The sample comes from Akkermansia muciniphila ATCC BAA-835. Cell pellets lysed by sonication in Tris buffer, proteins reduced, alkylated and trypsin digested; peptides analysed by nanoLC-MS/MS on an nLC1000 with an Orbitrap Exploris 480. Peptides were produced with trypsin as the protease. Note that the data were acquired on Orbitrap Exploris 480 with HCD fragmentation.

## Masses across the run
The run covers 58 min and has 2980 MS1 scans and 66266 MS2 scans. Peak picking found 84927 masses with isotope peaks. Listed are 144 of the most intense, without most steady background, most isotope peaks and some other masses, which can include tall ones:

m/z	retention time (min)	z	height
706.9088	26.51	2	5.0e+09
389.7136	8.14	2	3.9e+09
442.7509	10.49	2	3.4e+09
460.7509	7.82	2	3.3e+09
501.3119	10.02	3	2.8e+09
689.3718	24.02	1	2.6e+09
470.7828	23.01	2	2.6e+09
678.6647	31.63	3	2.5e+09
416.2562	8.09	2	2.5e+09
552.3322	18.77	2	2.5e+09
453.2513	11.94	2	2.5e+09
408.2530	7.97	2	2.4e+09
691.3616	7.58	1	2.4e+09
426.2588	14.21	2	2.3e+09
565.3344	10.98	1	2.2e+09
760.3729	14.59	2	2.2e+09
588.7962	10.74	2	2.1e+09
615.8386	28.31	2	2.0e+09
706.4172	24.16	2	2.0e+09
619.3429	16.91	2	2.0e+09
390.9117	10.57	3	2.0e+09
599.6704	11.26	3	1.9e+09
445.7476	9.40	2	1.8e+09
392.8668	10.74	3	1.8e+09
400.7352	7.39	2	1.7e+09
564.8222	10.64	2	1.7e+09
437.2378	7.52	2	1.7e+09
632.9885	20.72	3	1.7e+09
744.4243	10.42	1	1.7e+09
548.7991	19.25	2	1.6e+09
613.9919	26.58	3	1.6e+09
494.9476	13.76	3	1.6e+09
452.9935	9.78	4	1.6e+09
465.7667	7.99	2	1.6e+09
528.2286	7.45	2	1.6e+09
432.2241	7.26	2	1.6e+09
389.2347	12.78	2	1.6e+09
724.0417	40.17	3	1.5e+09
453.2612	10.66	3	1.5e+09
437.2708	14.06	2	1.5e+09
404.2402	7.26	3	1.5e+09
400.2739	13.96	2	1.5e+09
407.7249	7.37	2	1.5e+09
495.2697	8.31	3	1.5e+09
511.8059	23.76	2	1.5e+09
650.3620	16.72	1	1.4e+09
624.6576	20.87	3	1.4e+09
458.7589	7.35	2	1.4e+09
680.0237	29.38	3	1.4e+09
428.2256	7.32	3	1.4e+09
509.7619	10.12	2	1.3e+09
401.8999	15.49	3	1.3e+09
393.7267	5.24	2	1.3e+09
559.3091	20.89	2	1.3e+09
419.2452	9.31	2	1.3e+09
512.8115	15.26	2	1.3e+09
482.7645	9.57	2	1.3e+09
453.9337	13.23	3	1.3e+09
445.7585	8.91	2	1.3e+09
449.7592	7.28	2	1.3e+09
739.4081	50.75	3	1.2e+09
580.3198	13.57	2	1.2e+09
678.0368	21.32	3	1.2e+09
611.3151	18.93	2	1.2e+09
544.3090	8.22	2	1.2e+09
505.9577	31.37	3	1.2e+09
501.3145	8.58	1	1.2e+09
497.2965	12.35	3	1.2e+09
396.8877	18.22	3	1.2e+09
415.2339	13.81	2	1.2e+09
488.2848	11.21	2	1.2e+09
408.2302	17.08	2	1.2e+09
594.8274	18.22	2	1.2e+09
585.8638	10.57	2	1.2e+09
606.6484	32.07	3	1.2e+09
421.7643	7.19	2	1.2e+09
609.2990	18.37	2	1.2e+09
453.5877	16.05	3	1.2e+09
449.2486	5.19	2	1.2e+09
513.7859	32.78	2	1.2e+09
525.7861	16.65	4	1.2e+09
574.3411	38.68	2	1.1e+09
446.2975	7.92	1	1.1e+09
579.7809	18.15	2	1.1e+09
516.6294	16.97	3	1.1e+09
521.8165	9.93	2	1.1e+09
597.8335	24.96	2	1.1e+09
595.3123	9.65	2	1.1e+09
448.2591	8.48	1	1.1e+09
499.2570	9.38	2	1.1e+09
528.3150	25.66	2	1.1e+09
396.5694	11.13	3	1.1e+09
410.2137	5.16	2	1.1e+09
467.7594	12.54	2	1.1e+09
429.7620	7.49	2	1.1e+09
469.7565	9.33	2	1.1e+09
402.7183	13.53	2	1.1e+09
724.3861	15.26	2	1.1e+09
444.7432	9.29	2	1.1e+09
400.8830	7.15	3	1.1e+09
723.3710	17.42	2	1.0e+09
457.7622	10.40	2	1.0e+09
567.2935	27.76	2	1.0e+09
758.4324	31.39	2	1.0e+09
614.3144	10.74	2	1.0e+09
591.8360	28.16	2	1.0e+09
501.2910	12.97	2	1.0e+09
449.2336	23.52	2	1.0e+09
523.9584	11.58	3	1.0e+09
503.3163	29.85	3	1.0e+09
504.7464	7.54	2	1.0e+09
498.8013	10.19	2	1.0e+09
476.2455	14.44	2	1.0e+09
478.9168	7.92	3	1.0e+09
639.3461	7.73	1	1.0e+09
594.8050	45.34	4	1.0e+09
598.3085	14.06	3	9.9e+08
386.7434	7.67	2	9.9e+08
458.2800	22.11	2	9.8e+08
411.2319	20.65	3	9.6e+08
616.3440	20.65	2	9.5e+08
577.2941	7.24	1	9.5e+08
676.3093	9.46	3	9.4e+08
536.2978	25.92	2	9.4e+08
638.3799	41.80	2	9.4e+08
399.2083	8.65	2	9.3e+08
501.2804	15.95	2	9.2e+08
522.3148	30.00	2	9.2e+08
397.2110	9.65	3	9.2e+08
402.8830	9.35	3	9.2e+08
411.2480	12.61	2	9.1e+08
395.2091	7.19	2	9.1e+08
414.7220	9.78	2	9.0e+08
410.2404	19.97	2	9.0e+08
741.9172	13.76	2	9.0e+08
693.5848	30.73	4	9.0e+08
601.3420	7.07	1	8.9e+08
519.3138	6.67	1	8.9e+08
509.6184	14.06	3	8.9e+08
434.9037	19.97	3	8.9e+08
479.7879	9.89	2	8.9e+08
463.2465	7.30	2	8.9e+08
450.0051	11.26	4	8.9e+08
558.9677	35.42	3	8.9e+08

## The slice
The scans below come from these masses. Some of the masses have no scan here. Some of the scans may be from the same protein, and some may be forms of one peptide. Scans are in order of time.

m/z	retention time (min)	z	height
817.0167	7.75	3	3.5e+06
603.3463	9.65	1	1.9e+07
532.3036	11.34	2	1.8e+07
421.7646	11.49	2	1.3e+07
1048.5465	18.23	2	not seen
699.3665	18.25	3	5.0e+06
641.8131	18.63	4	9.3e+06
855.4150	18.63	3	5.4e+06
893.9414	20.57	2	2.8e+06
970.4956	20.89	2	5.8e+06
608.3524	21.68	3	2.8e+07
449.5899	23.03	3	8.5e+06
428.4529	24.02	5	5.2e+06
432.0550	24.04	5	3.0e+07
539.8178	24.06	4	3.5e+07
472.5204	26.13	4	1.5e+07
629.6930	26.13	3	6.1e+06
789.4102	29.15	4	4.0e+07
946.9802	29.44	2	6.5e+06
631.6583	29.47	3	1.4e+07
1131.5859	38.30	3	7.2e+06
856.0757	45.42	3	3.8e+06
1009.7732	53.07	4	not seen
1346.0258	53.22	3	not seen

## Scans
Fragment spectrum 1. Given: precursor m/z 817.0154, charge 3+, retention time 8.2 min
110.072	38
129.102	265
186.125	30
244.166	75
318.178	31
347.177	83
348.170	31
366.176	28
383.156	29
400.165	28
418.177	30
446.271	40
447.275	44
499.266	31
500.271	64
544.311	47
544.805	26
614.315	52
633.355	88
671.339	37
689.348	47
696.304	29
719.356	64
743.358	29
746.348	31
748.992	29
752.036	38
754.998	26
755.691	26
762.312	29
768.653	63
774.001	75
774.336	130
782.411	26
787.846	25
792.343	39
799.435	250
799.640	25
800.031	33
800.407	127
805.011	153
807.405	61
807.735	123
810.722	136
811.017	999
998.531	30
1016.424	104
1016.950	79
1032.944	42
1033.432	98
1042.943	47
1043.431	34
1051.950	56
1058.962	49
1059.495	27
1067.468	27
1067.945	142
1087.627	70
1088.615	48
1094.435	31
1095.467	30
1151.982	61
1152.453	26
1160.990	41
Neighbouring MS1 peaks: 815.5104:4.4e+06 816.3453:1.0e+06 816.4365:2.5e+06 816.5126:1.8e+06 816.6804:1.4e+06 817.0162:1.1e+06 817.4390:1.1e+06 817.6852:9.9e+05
First choice: no confident match

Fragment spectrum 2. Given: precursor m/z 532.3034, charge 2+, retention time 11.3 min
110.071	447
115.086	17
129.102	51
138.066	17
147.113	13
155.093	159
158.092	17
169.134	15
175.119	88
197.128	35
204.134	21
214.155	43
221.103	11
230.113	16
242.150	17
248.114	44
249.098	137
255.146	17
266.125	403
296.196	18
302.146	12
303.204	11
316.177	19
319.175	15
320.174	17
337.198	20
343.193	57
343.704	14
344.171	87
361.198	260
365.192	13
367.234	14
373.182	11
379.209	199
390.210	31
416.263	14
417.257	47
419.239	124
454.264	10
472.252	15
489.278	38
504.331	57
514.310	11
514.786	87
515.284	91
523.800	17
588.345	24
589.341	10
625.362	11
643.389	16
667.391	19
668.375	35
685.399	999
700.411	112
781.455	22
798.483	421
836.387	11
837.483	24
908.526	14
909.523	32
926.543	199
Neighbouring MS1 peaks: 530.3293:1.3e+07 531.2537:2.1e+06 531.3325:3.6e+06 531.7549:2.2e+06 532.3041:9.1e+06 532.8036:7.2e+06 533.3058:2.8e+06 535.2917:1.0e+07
First choice: HQIPVVASGR
Confidence: almost certain, 99%
Source protein: Amino-acid N-acetyltransferase (Amuc_2178, B2UPV7)
Annotated peaks: 175.119: y1 +R; 319.175: y3 +SG; 390.210: y4 +A; 489.278: y5 +V; 588.345: y6 +V; 685.399: y7 +P; 798.483: y8 +I; 926.543: y9 +Q; 266.125: b2 +HQ; 379.209: b3 +I; 158.092: y1-NH3; 302.146: y3-NH3; 373.182: y4-NH3; 472.252: y5-NH3; 667.391: y7-H2O; 668.375: y7-NH3; 781.455: y8-NH3; 908.526: y9-H2O; 909.523: y9-NH3; 248.114: b2-H2O; 249.098: b2-NH3; 361.198: b3-H2O; 169.134: int PV-CO; 197.128: int PV; 214.155: int QI-CO; 242.150: int QI; 296.196: int PVV; 367.234: int PVVA; 454.264: int PVVAS; 110.071: imm(H)

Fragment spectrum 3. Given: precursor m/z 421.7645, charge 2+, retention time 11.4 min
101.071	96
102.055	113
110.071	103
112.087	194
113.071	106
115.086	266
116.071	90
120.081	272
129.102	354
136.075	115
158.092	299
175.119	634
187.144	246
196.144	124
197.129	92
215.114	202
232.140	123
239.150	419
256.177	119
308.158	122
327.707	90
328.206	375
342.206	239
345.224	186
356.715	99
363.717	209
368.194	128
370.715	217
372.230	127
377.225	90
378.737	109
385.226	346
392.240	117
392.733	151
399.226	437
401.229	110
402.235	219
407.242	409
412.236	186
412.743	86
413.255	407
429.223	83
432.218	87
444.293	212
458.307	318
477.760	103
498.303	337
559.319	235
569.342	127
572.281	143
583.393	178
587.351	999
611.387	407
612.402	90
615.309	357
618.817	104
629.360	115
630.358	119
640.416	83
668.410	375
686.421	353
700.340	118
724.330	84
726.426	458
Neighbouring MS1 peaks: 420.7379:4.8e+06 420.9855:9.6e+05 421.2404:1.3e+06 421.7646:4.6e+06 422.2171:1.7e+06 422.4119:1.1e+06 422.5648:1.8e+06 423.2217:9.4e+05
First choice: VREILGR
Confidence: almost certain, 99%
Source protein: Amino-acid N-acetyltransferase (Amuc_2178, B2UPV7)
Annotated peaks: 175.119: y1 +R; 232.140: y2 +G; 345.224: y3 +L; 458.307: y4 +I; 587.351: y5 +E; 372.230: y6^2 +R; 256.177: b2 +VR; 498.303: b4 +EI; 611.387: b5 +L; 668.410: b6 +G; 158.092: y1-NH3; 215.114: y2-NH3; 569.342: y5-H2O; 726.426: y6-NH3; 363.717: y6-NH3^2; 239.150: b2-NH3; 368.194: b3-NH3; 583.393: a5; 640.416: a6; 413.255: prec-NH3^2; 102.055: imm(E); 112.087: imm(R-NH3)

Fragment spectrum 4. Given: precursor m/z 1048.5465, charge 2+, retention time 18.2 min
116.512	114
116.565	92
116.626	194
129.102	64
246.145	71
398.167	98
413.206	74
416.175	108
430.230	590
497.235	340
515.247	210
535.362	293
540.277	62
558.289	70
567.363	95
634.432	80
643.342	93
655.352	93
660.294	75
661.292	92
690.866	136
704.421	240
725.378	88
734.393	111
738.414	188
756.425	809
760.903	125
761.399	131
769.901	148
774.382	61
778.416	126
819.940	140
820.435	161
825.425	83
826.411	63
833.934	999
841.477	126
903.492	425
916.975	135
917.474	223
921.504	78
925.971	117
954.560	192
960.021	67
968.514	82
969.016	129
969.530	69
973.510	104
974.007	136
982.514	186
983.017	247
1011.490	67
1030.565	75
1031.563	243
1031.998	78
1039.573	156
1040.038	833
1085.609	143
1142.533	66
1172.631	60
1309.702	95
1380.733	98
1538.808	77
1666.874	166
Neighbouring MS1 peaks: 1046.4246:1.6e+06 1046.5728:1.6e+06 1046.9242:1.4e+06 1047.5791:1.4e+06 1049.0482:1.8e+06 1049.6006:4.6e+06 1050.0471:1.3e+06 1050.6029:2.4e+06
First choice: RLSPLHHIMSHASAQPSLN
Confidence: almost certain, 99%
Source protein: YqgE/AlgH family protein (Amuc_1764, B2UMM6)
Annotated peaks: 246.145: y2 +LN; 430.230: y4 +PS; 558.289: y5 +Q; 1011.490: y10; 1142.533: y11 +M; 567.363: b5; 704.421: b6 +H; 841.477: b7 +H; 954.560: b8 +I; 1085.609: b9 +M; 1172.631: b10 +S; 1309.702: b11 +H; 655.352: b11^2; 1380.733: b12 +A; 690.866: b12^2; 734.393: b13^2 +S; 1538.808: b14 +A; 769.901: b14^2; 1666.874: b15 +Q; 833.934: b15^2; 925.971: b17^2 +PS; 982.514: b18^2 +L; 413.206: y4-NH3; 540.277: y5-H2O; 497.235: y10-H2O^2; 725.378: b13-H2O^2; 760.903: b14-H2O^2; 761.399: b14-NH3^2; 825.425: b15-NH3^2; 916.975: b17-H2O^2; 917.474: b17-NH3^2; 973.510: b18-H2O^2; 974.007: b18-NH3^2; 1040.038: prec-NH3^2; 983.017: b18^2+i

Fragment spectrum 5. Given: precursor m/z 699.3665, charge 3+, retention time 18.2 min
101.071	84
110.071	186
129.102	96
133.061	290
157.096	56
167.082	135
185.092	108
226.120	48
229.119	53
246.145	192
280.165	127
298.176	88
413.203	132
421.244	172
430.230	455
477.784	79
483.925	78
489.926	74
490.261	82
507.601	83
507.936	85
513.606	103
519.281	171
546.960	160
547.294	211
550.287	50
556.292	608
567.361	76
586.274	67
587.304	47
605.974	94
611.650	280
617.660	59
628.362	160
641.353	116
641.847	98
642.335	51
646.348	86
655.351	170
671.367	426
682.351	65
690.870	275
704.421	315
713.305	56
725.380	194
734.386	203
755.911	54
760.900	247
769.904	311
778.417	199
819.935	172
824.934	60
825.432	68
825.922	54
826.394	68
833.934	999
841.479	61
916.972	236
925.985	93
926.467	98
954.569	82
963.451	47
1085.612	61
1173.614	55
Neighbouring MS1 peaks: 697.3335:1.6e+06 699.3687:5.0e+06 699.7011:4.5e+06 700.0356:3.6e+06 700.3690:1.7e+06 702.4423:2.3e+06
Same neutral mass as scan 4, at another charge and at about the same time. Shared peaks include that scan's b11^2, b12^2, b13^2, b14^2, b15^2, b17^2, y2 and y4.
First choice: RLSPLHHIMSHASAQPSLN
Confidence: almost certain, 99%
Source protein: YqgE/AlgH family protein (Amuc_1764, B2UMM6)
Annotated peaks: 133.061: y1 +N; 246.145: y2 +L; 430.230: y4 +PS; 567.361: b5; 704.421: b6 +H; 841.479: b7 +H; 421.244: b7^2; 954.569: b8 +I; 477.784: b8^2; 1085.612: b9 +M; 655.351: b11^2 +SH; 690.870: b12^2 +A; 734.386: b13^2 +S; 769.904: b14^2 +A; 833.934: b15^2 +Q; 925.985: b17^2 +PS; 229.119: y2-NH3; 413.203: y4-NH3; 646.348: b11-H2O^2; 682.351: b12-NH3^2; 725.380: b13-H2O^2; 760.900: b14-H2O^2; 824.934: b15-H2O^2; 916.972: b17-H2O^2; 157.096: int SP-CO; 167.082: int SP-H2O; 185.092: int SP; 226.120: int QP; 280.165: int LSP-H2O; 298.176: int LSP; 101.071: imm(Q); 110.071: imm(H); 825.432: b15-H2O^2+i

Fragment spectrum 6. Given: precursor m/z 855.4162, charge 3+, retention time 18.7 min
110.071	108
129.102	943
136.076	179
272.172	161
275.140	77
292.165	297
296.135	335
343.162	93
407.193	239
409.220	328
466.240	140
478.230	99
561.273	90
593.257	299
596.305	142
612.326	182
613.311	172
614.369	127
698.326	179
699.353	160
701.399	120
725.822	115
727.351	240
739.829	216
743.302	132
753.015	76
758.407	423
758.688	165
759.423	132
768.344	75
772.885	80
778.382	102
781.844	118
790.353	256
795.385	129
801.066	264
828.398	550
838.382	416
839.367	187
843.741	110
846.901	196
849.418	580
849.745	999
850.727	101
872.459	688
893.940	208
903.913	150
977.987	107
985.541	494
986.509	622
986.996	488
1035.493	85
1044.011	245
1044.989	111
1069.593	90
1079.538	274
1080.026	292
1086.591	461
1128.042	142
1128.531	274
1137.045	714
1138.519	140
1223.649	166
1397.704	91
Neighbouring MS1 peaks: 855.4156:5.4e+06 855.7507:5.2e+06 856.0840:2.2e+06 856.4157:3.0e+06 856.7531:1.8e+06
First choice: YKDADGKNQFC[Propionamide]HTLNGSGTALPR
Confidence: highly likely, 90%
Source protein: Serine--tRNA ligase (serS, B2UPP6)
Annotated peaks: 272.172: y2 +PR; 614.369: y6; 701.399: y7 +S; 758.407: y8 +G; 872.459: y9 +N; 985.541: y10 +L; 1086.591: y11 +T; 1223.649: y12 +H; 612.326: y12^2; 1397.704: y13 +C[Propionamide]; 699.353: y13^2; 772.885: y14^2 +F; 893.940: y16^2 +NQ; 986.509: y18^2 +GK; 1044.011: y19^2 +D; 1079.538: y20^2 +A; 1137.045: y21^2 +D; 801.066: y22^3 +K; 292.165: b2 +YK; 407.193: b3 +D; 478.230: b4 +A; 593.257: b5 +D; 778.382: b7 +GK; 739.829: b12^2; 790.353: b13^2 +T; 846.901: b14^2 +L; 903.913: b15^2 +N; 828.398: y15-NH3^2; 977.987: y18-NH3^2; 1035.493: y19-NH3^2; 1128.042: y21-H2O^2; 1128.531: y21-NH3^2; 275.140: b2-NH3; 781.844: b13-NH3^2; 838.382: b14-NH3^2; 1138.519: b21-NH3^2; 849.418: prec-H2O^3; 849.745: prec-NH3^3; 466.240: int HTLN; 110.071: imm(H); 136.076: imm(Y)

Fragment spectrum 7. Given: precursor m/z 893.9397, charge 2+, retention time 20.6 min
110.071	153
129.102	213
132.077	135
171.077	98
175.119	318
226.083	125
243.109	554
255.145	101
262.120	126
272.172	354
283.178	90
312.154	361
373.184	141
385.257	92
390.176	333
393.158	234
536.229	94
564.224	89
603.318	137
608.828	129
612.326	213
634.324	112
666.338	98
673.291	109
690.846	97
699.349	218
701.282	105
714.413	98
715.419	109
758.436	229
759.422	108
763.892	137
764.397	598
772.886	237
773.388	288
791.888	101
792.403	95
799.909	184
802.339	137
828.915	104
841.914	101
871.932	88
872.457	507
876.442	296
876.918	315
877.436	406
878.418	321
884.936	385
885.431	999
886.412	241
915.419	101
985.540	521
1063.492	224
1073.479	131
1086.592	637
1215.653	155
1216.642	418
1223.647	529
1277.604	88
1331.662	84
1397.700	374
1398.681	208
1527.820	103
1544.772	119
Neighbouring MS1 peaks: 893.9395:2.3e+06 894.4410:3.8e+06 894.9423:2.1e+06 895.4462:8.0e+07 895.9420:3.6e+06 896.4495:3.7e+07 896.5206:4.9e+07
Against scan 6, the neutral mass is about 777.36 Da lighter. Recurring here: scan 6's y9, y10, y11, y12, y12^2, y13, y13^2 and y14^2.
First choice: NQFC[Propionamide]HTLNGSGTALPR
Confidence: highly likely, 90%
Source protein: Serine--tRNA ligase (serS, B2UPP6)
Annotated peaks: 175.119: y1 +R; 272.172: y2 +P; 385.257: y3 +L; 872.457: y9; 985.540: y10 +L; 1086.592: y11 +T; 1223.647: y12 +H; 612.326: y12^2; 1397.700: y13 +C[Propionamide]; 699.349: y13^2; 1544.772: y14 +F; 772.886: y14^2; 243.109: b2 +NQ; 390.176: b3 +F; 564.224: b4 +C[Propionamide]; 701.282: b5 +H; 802.339: b6 +T; 915.419: b7 +L; 255.145: y2-NH3; 603.318: y12-H2O^2; 690.846: y13-NH3^2; 763.892: y14-H2O^2; 226.083: b2-NH3; 536.229: a4; 673.291: a5; 884.936: prec-H2O^2; 885.431: prec-NH3^2; 110.071: imm(H); 773.388: y14^2+i

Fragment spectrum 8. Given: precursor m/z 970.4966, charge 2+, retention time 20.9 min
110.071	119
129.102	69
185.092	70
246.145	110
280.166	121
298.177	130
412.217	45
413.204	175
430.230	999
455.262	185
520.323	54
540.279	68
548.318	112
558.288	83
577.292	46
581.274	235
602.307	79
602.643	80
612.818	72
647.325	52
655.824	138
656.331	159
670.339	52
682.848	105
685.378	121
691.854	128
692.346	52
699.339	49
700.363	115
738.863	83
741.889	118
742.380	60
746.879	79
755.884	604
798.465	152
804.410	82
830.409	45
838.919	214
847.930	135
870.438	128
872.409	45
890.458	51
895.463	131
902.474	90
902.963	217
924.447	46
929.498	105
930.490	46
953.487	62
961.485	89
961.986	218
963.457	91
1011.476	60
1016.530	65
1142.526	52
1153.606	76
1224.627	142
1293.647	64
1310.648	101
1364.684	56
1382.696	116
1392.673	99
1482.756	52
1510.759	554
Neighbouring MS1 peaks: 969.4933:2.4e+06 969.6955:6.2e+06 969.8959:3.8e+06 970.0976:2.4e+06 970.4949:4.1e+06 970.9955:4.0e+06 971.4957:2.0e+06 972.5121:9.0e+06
Compared with scan 5, this peptide measures about 156.10 Da lighter. The peaks in common include scan 5's y2 and y4. Shifted by that mass, divided by the ion's charge: scan 5's b6 to 548.318 (b5 here), b7 to 685.378 (b6 here), b8 to 798.465 (b7 here), b9 to 929.498 (b8 here), b11^2 to 577.292 (b10^2 here).
First choice: LSPLHHIMSHASAQPSLN
Confidence: almost certain, 99%
Source protein: YqgE/AlgH family protein (Amuc_1764, B2UMM6)
Annotated peaks: 246.145: y2 +LN; 430.230: y4 +PS; 558.288: y5 +Q; 924.447: y9; 1011.476: y10 +S; 1142.526: y11 +M; 1392.673: y13 +HI; 870.438: y16^2 +PLH; 298.177: b3 +LSP; 548.318: b5 +LH; 685.378: b6 +H; 798.465: b7 +I; 929.498: b8 +M; 1016.530: b9 +S; 1153.606: b10 +H; 577.292: b10^2; 1224.627: b11 +A; 612.818: b11^2; 656.331: b12^2 +S; 1382.696: b13 +A; 691.854: b13^2; 1510.759: b14 +Q; 755.884: b14^2; 804.410: b15^2 +P; 847.930: b16^2 +S; 412.217: y4-H2O; 413.204: y4-NH3; 540.279: y5-H2O; 699.339: y7-NH3; 280.166: b3-H2O; 1293.647: b12-H2O; 647.325: b12-H2O^2; 1364.684: b13-H2O; 682.848: b13-H2O^2; 746.879: b14-H2O^2; 838.919: b16-H2O^2; 895.463: b17-H2O^2; 520.323: a5; 1482.756: a14; 961.485: prec-H2O^2; 961.986: prec-NH3^2; 185.092: int SP; 110.071: imm(H)

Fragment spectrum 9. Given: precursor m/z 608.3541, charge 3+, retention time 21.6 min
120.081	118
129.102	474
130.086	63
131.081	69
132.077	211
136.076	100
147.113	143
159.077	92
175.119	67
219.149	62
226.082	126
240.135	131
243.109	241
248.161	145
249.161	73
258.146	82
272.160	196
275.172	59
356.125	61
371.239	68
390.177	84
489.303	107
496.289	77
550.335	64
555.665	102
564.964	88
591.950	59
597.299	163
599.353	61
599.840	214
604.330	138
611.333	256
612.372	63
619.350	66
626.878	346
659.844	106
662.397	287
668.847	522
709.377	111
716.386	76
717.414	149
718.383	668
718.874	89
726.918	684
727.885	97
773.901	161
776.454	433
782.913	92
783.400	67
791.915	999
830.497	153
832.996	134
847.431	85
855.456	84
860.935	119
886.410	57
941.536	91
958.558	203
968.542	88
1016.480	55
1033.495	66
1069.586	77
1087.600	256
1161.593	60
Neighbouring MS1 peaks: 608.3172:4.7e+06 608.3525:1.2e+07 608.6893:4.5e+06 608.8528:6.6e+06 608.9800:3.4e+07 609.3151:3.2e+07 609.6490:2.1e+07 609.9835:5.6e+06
First choice: SALVEAPLKGGQLVRER
Confidence: highly likely, 90%
Source protein: Amino-acid N-acetyltransferase (Amuc_2178, B2UPV7)
Annotated peaks: 175.119: y1 +R; 626.878: y11^2; 662.397: y12^2 +A; 726.918: y13^2 +E; 776.454: y14^2 +V; 832.996: y15^2 +L; 555.665: y15^3; 159.077: b2 +SA; 272.160: b3 +L; 131.081: a2; 243.109: int GGQ

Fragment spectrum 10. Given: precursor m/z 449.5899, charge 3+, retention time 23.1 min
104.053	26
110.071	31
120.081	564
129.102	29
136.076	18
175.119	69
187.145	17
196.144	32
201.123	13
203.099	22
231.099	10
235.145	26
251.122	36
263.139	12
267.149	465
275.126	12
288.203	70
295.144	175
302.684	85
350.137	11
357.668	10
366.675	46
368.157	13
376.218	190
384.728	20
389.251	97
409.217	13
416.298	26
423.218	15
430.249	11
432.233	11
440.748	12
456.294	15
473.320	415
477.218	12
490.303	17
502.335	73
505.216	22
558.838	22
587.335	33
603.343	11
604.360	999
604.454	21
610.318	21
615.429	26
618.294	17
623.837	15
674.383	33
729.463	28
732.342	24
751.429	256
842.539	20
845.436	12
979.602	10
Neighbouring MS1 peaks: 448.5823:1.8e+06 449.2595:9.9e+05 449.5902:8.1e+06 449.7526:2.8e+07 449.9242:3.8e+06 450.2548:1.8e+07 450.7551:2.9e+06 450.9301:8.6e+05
First choice: TEHHLNLLTIR
Confidence: almost certain, 99%
Source protein: TrkA-N domain protein (Amuc_0807, B2UQA5)
Annotated peaks: 175.119: y1 +R; 288.203: y2 +I; 389.251: y3 +T; 502.335: y4 +L; 729.463: y6 +NL; 842.539: y7 +L; 979.602: y8 +H; 490.303: y8^2; 558.838: y9^2 +H; 231.099: b2 +TE; 368.157: b3 +H; 505.216: b4 +H; 618.294: b5 +L; 732.342: b6 +N; 366.675: b6^2; 845.436: b7 +L; 423.218: b7^2; 357.668: b6-H2O^2; 477.218: a4; 110.071: imm(H)
Another precursor seems to contribute: FFMGKLR, 2+, precursor 449.75. Ions: 295.144: b2; 416.298: y3; 473.320: y4; 604.360: y5; 751.429: y6

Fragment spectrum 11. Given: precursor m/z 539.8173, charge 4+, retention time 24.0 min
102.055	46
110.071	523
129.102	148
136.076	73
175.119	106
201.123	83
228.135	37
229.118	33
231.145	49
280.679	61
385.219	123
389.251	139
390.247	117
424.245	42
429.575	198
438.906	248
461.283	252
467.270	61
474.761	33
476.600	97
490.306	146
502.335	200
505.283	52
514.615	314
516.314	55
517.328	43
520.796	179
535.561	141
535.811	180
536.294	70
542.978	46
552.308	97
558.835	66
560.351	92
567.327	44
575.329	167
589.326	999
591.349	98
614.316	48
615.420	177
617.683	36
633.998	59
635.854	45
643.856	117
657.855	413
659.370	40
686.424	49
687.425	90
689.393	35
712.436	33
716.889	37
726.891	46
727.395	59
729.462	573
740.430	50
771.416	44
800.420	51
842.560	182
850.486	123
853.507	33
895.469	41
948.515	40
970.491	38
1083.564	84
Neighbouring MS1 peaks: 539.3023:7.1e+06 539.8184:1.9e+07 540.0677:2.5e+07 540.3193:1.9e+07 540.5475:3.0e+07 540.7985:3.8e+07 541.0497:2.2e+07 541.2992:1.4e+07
Compared with scan 10, this peptide measures about 809.49 Da heavier. The peaks in common include scan 10's y1, y3, y4, y6, y8^2 and y9^2. Moved by the same mass, divided by the ion's charge: that scan's b6^2 to 771.416 (b13^2 here).
First choice: LRDVGLRTEHHLNLLTIR
Confidence: almost certain, 99%
Source protein: TrkA-N domain protein (Amuc_0807, B2UQA5)
Annotated peaks: 175.119: y1 +R; 389.251: y3 +TI; 502.335: y4 +L; 615.420: y5 +L; 729.462: y6 +N; 490.306: y8^2 +HL; 558.835: y9^2 +H; 591.349: y15^3; 385.219: b3 +LRD; 520.796: b9^2; 589.326: b10^2 +H; 657.855: b11^2 +H; 438.906: b11^3; 476.600: b12^3 +L; 771.416: b13^2 +N; 514.615: b13^3; 552.308: b14^3 +L; 712.436: y6-NH3; 535.561: prec-NH3^4; 228.135: int LN; 102.055: imm(E); 110.071: imm(H); 535.811: prec-NH3^4+i

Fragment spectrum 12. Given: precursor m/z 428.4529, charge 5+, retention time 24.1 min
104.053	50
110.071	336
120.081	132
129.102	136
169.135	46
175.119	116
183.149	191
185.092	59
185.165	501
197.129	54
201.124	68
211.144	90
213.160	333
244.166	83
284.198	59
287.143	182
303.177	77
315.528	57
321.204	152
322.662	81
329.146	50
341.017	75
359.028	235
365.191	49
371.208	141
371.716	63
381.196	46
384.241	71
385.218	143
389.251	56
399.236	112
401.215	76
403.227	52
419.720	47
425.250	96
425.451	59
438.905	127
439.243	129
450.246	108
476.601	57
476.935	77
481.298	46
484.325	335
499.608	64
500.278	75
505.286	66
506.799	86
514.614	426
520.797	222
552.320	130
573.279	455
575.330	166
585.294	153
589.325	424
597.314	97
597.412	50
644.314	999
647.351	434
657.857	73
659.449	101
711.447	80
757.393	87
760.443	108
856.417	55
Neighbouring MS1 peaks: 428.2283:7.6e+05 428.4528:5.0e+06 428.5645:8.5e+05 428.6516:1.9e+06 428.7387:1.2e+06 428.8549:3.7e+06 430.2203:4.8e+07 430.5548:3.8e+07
First choice: LRDVGLRTEHHLNLLT[Dehydrated]IR
Confidence: less likely, 30%
Source protein: TrkA-N domain protein (Amuc_0807, B2UQA5), if the peptide is right
Annotated peaks: 175.119: y1 +R; 484.325: y4 +LT[Dehydrated]I; 597.412: y5 +L; 711.447: y6 +N; 481.298: y8^2 +HL; 321.204: y8^3; 385.218: b3 +LRD; 520.797: b9^2; 589.325: b10^2 +H; 657.857: b11^2 +H; 438.905: b11^3; 476.601: b12^3 +L; 514.614: b13^3 +N; 365.191: int HLN; 110.071: imm(H); 439.243: b11^3+i; 476.935: b12^3+i

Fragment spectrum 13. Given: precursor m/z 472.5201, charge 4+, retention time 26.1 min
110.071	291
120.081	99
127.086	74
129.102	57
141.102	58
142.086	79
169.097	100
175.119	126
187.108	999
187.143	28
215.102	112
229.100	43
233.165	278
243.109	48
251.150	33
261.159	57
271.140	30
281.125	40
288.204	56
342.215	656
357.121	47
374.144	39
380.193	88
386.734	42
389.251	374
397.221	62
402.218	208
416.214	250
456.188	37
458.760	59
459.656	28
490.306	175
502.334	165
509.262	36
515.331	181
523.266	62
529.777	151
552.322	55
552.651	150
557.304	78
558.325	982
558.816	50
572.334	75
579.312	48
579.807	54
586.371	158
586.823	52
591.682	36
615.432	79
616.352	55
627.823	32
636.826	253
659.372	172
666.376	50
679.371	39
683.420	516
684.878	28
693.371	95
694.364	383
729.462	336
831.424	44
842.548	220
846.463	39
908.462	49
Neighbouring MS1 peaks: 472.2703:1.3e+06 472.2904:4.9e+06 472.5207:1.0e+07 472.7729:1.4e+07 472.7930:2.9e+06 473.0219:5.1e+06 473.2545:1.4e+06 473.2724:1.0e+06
Relative to scan 11, the neutral mass is about 269.19 Da lighter. Recurring here: scan 11's y1, y3, y4, y6 and y8^2. Moved by the same mass, divided by the ion's charge: that scan's b11^2 to 523.266 (b9^2 here), b13^2 to 636.826 (b11^2 here).
First choice: DVGLRTEHHLNLLTIR
Confidence: almost certain, 99%
Source protein: TrkA-N domain protein (Amuc_0807, B2UQA5)
Annotated peaks: 175.119: y1 +R; 288.204: y2 +I; 389.251: y3 +T; 502.334: y4 +L; 729.462: y6 +NL; 842.548: y7 +L; 490.306: y8^2 +H; 558.325: y14^3; 215.102: b2 +DV; 908.462: b8; 523.266: b9^2 +H; 579.807: b10^2 +L; 636.826: b11^2 +N; 693.371: b12^2 +L; 627.823: b11-H2O^2; 187.108: a2; 251.150: int HL; 110.071: imm(H)

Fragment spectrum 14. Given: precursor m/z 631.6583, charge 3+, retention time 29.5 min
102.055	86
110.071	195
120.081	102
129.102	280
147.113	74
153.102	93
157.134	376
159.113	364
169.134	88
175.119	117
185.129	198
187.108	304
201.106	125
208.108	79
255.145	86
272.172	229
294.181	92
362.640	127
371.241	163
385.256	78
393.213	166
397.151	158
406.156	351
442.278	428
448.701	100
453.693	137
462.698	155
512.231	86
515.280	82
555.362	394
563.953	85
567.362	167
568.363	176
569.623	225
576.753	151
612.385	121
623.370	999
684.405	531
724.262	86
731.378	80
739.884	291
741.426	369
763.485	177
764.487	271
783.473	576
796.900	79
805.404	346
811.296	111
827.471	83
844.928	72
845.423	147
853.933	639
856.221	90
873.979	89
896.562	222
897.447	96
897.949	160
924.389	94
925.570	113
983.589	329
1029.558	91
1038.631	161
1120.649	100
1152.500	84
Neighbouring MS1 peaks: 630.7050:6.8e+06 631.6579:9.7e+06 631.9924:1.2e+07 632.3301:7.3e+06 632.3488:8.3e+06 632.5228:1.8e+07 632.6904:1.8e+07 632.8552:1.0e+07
First choice: VSPMDENHSIVEIAVPR
Confidence: almost certain, 99%
Source protein: TrkA-N domain protein (Amuc_0807, B2UQA5)
Annotated peaks: 175.119: y1 +R; 272.172: y2 +P; 371.241: y3 +V; 442.278: y4 +A; 555.362: y5 +I; 684.405: y6 +E; 783.473: y7 +V; 896.562: y8 +I; 983.589: y9 +S; 1120.649: y10 +H; 739.884: y13^2 +DEN; 805.404: y14^2 +M; 853.933: y15^2 +P; 569.623: y15^3; 897.447: y16^2 +S; 187.108: b2 +VS; 255.145: y2-NH3; 731.378: y13-NH3^2; 844.928: y15-H2O^2; 845.423: y15-NH3^2; 159.113: a2; 157.134: int IA-CO; 185.129: int IA; 102.055: imm(E); 110.071: imm(H); 897.949: y16^2+i

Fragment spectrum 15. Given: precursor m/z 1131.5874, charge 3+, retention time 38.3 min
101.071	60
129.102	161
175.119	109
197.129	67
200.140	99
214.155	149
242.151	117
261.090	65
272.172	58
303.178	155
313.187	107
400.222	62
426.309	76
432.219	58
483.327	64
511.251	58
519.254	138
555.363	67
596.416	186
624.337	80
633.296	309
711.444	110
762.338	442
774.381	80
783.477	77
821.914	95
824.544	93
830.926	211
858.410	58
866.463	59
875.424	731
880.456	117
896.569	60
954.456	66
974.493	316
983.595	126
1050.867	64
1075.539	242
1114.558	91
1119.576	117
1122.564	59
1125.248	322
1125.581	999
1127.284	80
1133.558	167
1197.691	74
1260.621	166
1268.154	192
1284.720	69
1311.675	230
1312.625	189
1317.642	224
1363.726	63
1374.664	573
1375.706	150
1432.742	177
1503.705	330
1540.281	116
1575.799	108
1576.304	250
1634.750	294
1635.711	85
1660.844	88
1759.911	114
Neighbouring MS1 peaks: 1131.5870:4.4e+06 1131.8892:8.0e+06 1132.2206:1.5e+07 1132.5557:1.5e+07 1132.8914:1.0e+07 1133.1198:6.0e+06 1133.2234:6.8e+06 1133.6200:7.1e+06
First choice: QLASQLESPEFLRVSPMDENHSIVEIAVPR with an M+1 precursor
Confidence: highly likely, 90%
Source protein: TrkA-N domain protein (Amuc_0807, B2UQA5)
Annotated peaks: 175.119: y1 +R; 272.172: y2 +P; 555.363: y5 +IAV; 783.477: y7 +VE; 896.569: y8 +I; 983.595: y9 +S; 1363.726: y12 +ENH; 1268.154: y22^2; 1311.675: y23^2 +S; 1432.742: y25^2 +LE; 1540.281: y27^2 +SQ; 1575.799: y28^2 +A; 1050.867: y28^3; 242.151: b2 +QL; 313.187: b3 +A; 400.222: b4 +S; 511.251: b5-NH3; 624.337: b6-NH3; 101.071: a1; 214.155: a2; 1125.248: prec-H2O^3; 1125.581: prec-NH3^3; 1576.304: y28^2+i

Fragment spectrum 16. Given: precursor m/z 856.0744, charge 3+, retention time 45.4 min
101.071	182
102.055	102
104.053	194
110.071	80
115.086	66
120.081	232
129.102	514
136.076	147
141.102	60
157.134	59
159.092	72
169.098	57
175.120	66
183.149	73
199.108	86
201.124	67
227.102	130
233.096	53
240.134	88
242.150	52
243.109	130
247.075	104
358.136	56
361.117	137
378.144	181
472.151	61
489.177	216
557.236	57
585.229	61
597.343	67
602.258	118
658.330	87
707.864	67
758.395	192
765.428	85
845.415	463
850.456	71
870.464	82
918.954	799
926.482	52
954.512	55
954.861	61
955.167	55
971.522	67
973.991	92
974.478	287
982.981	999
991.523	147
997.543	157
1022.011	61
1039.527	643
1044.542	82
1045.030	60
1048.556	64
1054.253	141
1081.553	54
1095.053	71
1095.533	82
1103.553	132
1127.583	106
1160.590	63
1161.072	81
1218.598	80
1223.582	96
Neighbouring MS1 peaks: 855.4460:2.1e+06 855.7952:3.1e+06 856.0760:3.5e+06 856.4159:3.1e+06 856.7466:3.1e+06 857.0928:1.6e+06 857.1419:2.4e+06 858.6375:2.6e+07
First choice: none found

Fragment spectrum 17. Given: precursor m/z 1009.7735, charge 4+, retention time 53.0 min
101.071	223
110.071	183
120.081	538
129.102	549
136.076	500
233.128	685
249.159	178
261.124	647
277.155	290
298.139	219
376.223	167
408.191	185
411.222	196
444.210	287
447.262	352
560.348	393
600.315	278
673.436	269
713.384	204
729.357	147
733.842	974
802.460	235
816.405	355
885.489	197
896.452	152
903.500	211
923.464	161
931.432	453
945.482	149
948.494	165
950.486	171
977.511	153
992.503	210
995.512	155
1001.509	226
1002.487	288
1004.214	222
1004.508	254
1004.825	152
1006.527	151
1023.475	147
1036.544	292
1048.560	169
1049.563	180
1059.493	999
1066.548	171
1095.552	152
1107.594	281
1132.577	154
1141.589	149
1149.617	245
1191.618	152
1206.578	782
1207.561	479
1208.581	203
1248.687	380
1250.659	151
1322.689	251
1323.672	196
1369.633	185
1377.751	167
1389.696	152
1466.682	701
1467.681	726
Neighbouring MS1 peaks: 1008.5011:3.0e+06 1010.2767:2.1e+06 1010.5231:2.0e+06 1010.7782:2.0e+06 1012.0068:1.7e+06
First choice: LYVALLETYQQPDGSIRIPEALVPYFGADCIRPEQA
Confidence: highly likely, 90%
Source protein: Serine--tRNA ligase (serS, B2UPP6)
Annotated peaks: 444.210: y4; 600.315: y5 +R; 713.384: y6 +I; 816.405: y7 +C; 931.432: y8 +D; 1002.487: y9 +A; 1059.493: y10 +G; 1206.578: y11 +F; 1369.633: y12 +Y; 1466.682: y13 +P; 733.842: y13^2; 277.155: b2 +LY; 376.223: b3 +V; 447.262: b4 +A; 560.348: b5 +L; 673.436: b6 +L; 802.460: b7 +E; 1322.689: b11; 1048.560: b9-H2O; 249.159: a2; 233.128: int PY-CO; 261.124: int PY; 298.139: int PEA; 408.191: int PYF; 411.222: int IPEA; 101.071: imm(Q); 120.081: imm(F); 136.076: imm(Y); 1049.563: b9-H2O+i; 1467.681: y13+i

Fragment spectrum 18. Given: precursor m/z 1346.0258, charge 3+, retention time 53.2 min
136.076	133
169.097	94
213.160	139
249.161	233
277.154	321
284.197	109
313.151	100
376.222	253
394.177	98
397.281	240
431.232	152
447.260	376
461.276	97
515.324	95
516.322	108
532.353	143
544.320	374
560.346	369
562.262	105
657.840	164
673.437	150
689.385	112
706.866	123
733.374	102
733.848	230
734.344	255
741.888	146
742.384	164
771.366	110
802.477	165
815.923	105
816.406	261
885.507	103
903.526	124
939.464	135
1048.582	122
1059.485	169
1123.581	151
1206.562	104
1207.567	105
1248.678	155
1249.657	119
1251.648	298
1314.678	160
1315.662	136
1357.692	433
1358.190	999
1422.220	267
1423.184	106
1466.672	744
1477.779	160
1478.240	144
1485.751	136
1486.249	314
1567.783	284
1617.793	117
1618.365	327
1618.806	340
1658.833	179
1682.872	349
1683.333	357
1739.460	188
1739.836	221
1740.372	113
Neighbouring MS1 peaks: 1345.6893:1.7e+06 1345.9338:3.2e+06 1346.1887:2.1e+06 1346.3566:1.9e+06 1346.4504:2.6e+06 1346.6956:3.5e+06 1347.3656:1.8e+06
Same neutral mass as scan 17, in a different charge state and at about the same time. The peaks in common include that scan's b5, b6, b7, y7, y10, y11, y13 and y13^2.
First choice: LYVALLETYQQPDGSIRIPEALVPYFGADCIRPEQA
Confidence: highly likely, 90%
Source protein: Serine--tRNA ligase (serS, B2UPP6)
Annotated peaks: 816.406: y7; 1059.485: y10 +GAD; 1206.562: y11 +F; 1466.672: y13 +PY; 733.848: y13^2; 1251.648: y23^2; 1357.692: y25^2 +PD; 1485.751: y27^2 +QQ; 1617.793: y29^2 +TY; 277.154: b2 +LY; 376.222: b3 +V; 447.260: b4 +A; 560.346: b5 +L; 673.437: b6 +L; 802.477: b7 +E; 903.526: b8 +T; 885.507: b8-H2O; 1048.582: b9-H2O; 249.161: a2; 532.353: a5; 284.197: int VAL; 397.281: int VALL; 136.076: imm(Y); 734.344: y13^2+i; 1207.567: y11+i; 1358.190: y25^2+i; 1486.249: y27^2+i

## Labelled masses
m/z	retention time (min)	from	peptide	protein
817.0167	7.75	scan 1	unknown	-
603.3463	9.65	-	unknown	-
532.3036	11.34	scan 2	HQIPVVASGR	Amino-acid N-acetyltransferase (B2UPV7)
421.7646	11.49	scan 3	VREILGR	Amino-acid N-acetyltransferase (B2UPV7)
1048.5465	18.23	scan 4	RLSPLHHIMSHASAQPSLN	YqgE/AlgH family protein (B2UMM6)
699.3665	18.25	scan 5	RLSPLHHIMSHASAQPSLN	YqgE/AlgH family protein (B2UMM6)
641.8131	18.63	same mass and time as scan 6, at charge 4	YKDADGKNQFC[Propionamide]HTLNGSGTALPR	serS
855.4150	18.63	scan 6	YKDADGKNQFC[Propionamide]HTLNGSGTALPR	serS
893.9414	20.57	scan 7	NQFC[Propionamide]HTLNGSGTALPR	serS
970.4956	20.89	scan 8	LSPLHHIMSHASAQPSLN	YqgE/AlgH family protein (B2UMM6)
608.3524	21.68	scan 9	SALVEAPLKGGQLVRER	Amino-acid N-acetyltransferase (B2UPV7)
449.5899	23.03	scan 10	TEHHLNLLTIR	TrkA-N domain protein (B2UQA5)
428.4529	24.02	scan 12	LRDVGLRTEHHLNLLT[Dehydrated]IR (only a guess)	TrkA-N domain protein (B2UQA5), if the peptide is right
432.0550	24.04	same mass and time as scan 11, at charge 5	LRDVGLRTEHHLNLLTIR	TrkA-N domain protein (B2UQA5)
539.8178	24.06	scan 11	LRDVGLRTEHHLNLLTIR	TrkA-N domain protein (B2UQA5)
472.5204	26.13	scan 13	DVGLRTEHHLNLLTIR	TrkA-N domain protein (B2UQA5)
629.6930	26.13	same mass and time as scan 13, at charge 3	DVGLRTEHHLNLLTIR	TrkA-N domain protein (B2UQA5)
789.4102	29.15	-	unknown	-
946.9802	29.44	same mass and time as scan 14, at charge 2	VSPMDENHSIVEIAVPR	TrkA-N domain protein (B2UQA5)
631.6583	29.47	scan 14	VSPMDENHSIVEIAVPR	TrkA-N domain protein (B2UQA5)
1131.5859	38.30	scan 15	QLASQLESPEFLRVSPMDENHSIVEIAVPR with an M+1 precursor	TrkA-N domain protein (B2UQA5)
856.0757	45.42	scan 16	unknown	-
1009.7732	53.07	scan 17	LYVALLETYQQPDGSIRIPEALVPYFGADCIRPEQA	serS
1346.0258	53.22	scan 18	LYVALLETYQQPDGSIRIPEALVPYFGADCIRPEQA	serS

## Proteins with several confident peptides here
- Scans 2, 3 and 9: 3 peptides of Amino-acid N-acetyltransferase (Amuc_2178, B2UPV7). These scans cover residues 67-100 of its 352 residues.
- Scans 4, 5 and 8: 2 peptides of YqgE/AlgH family protein (Amuc_1764, B2UMM6). These scans cover residues 169-187 of its 187 residues.
- Scans 6, 7, 17 and 18: 3 peptides of Serine--tRNA ligase (serS, B2UPP6). These scans cover residues 368-426 of its 426 residues.
- Scans 10, 11, 13, 14 and 15: 5 peptides of TrkA-N domain protein (Amuc_0807, B2UQA5). These scans cover residues 125-154 and 161-178 of its 234 residues. Scan 12 may belong here too.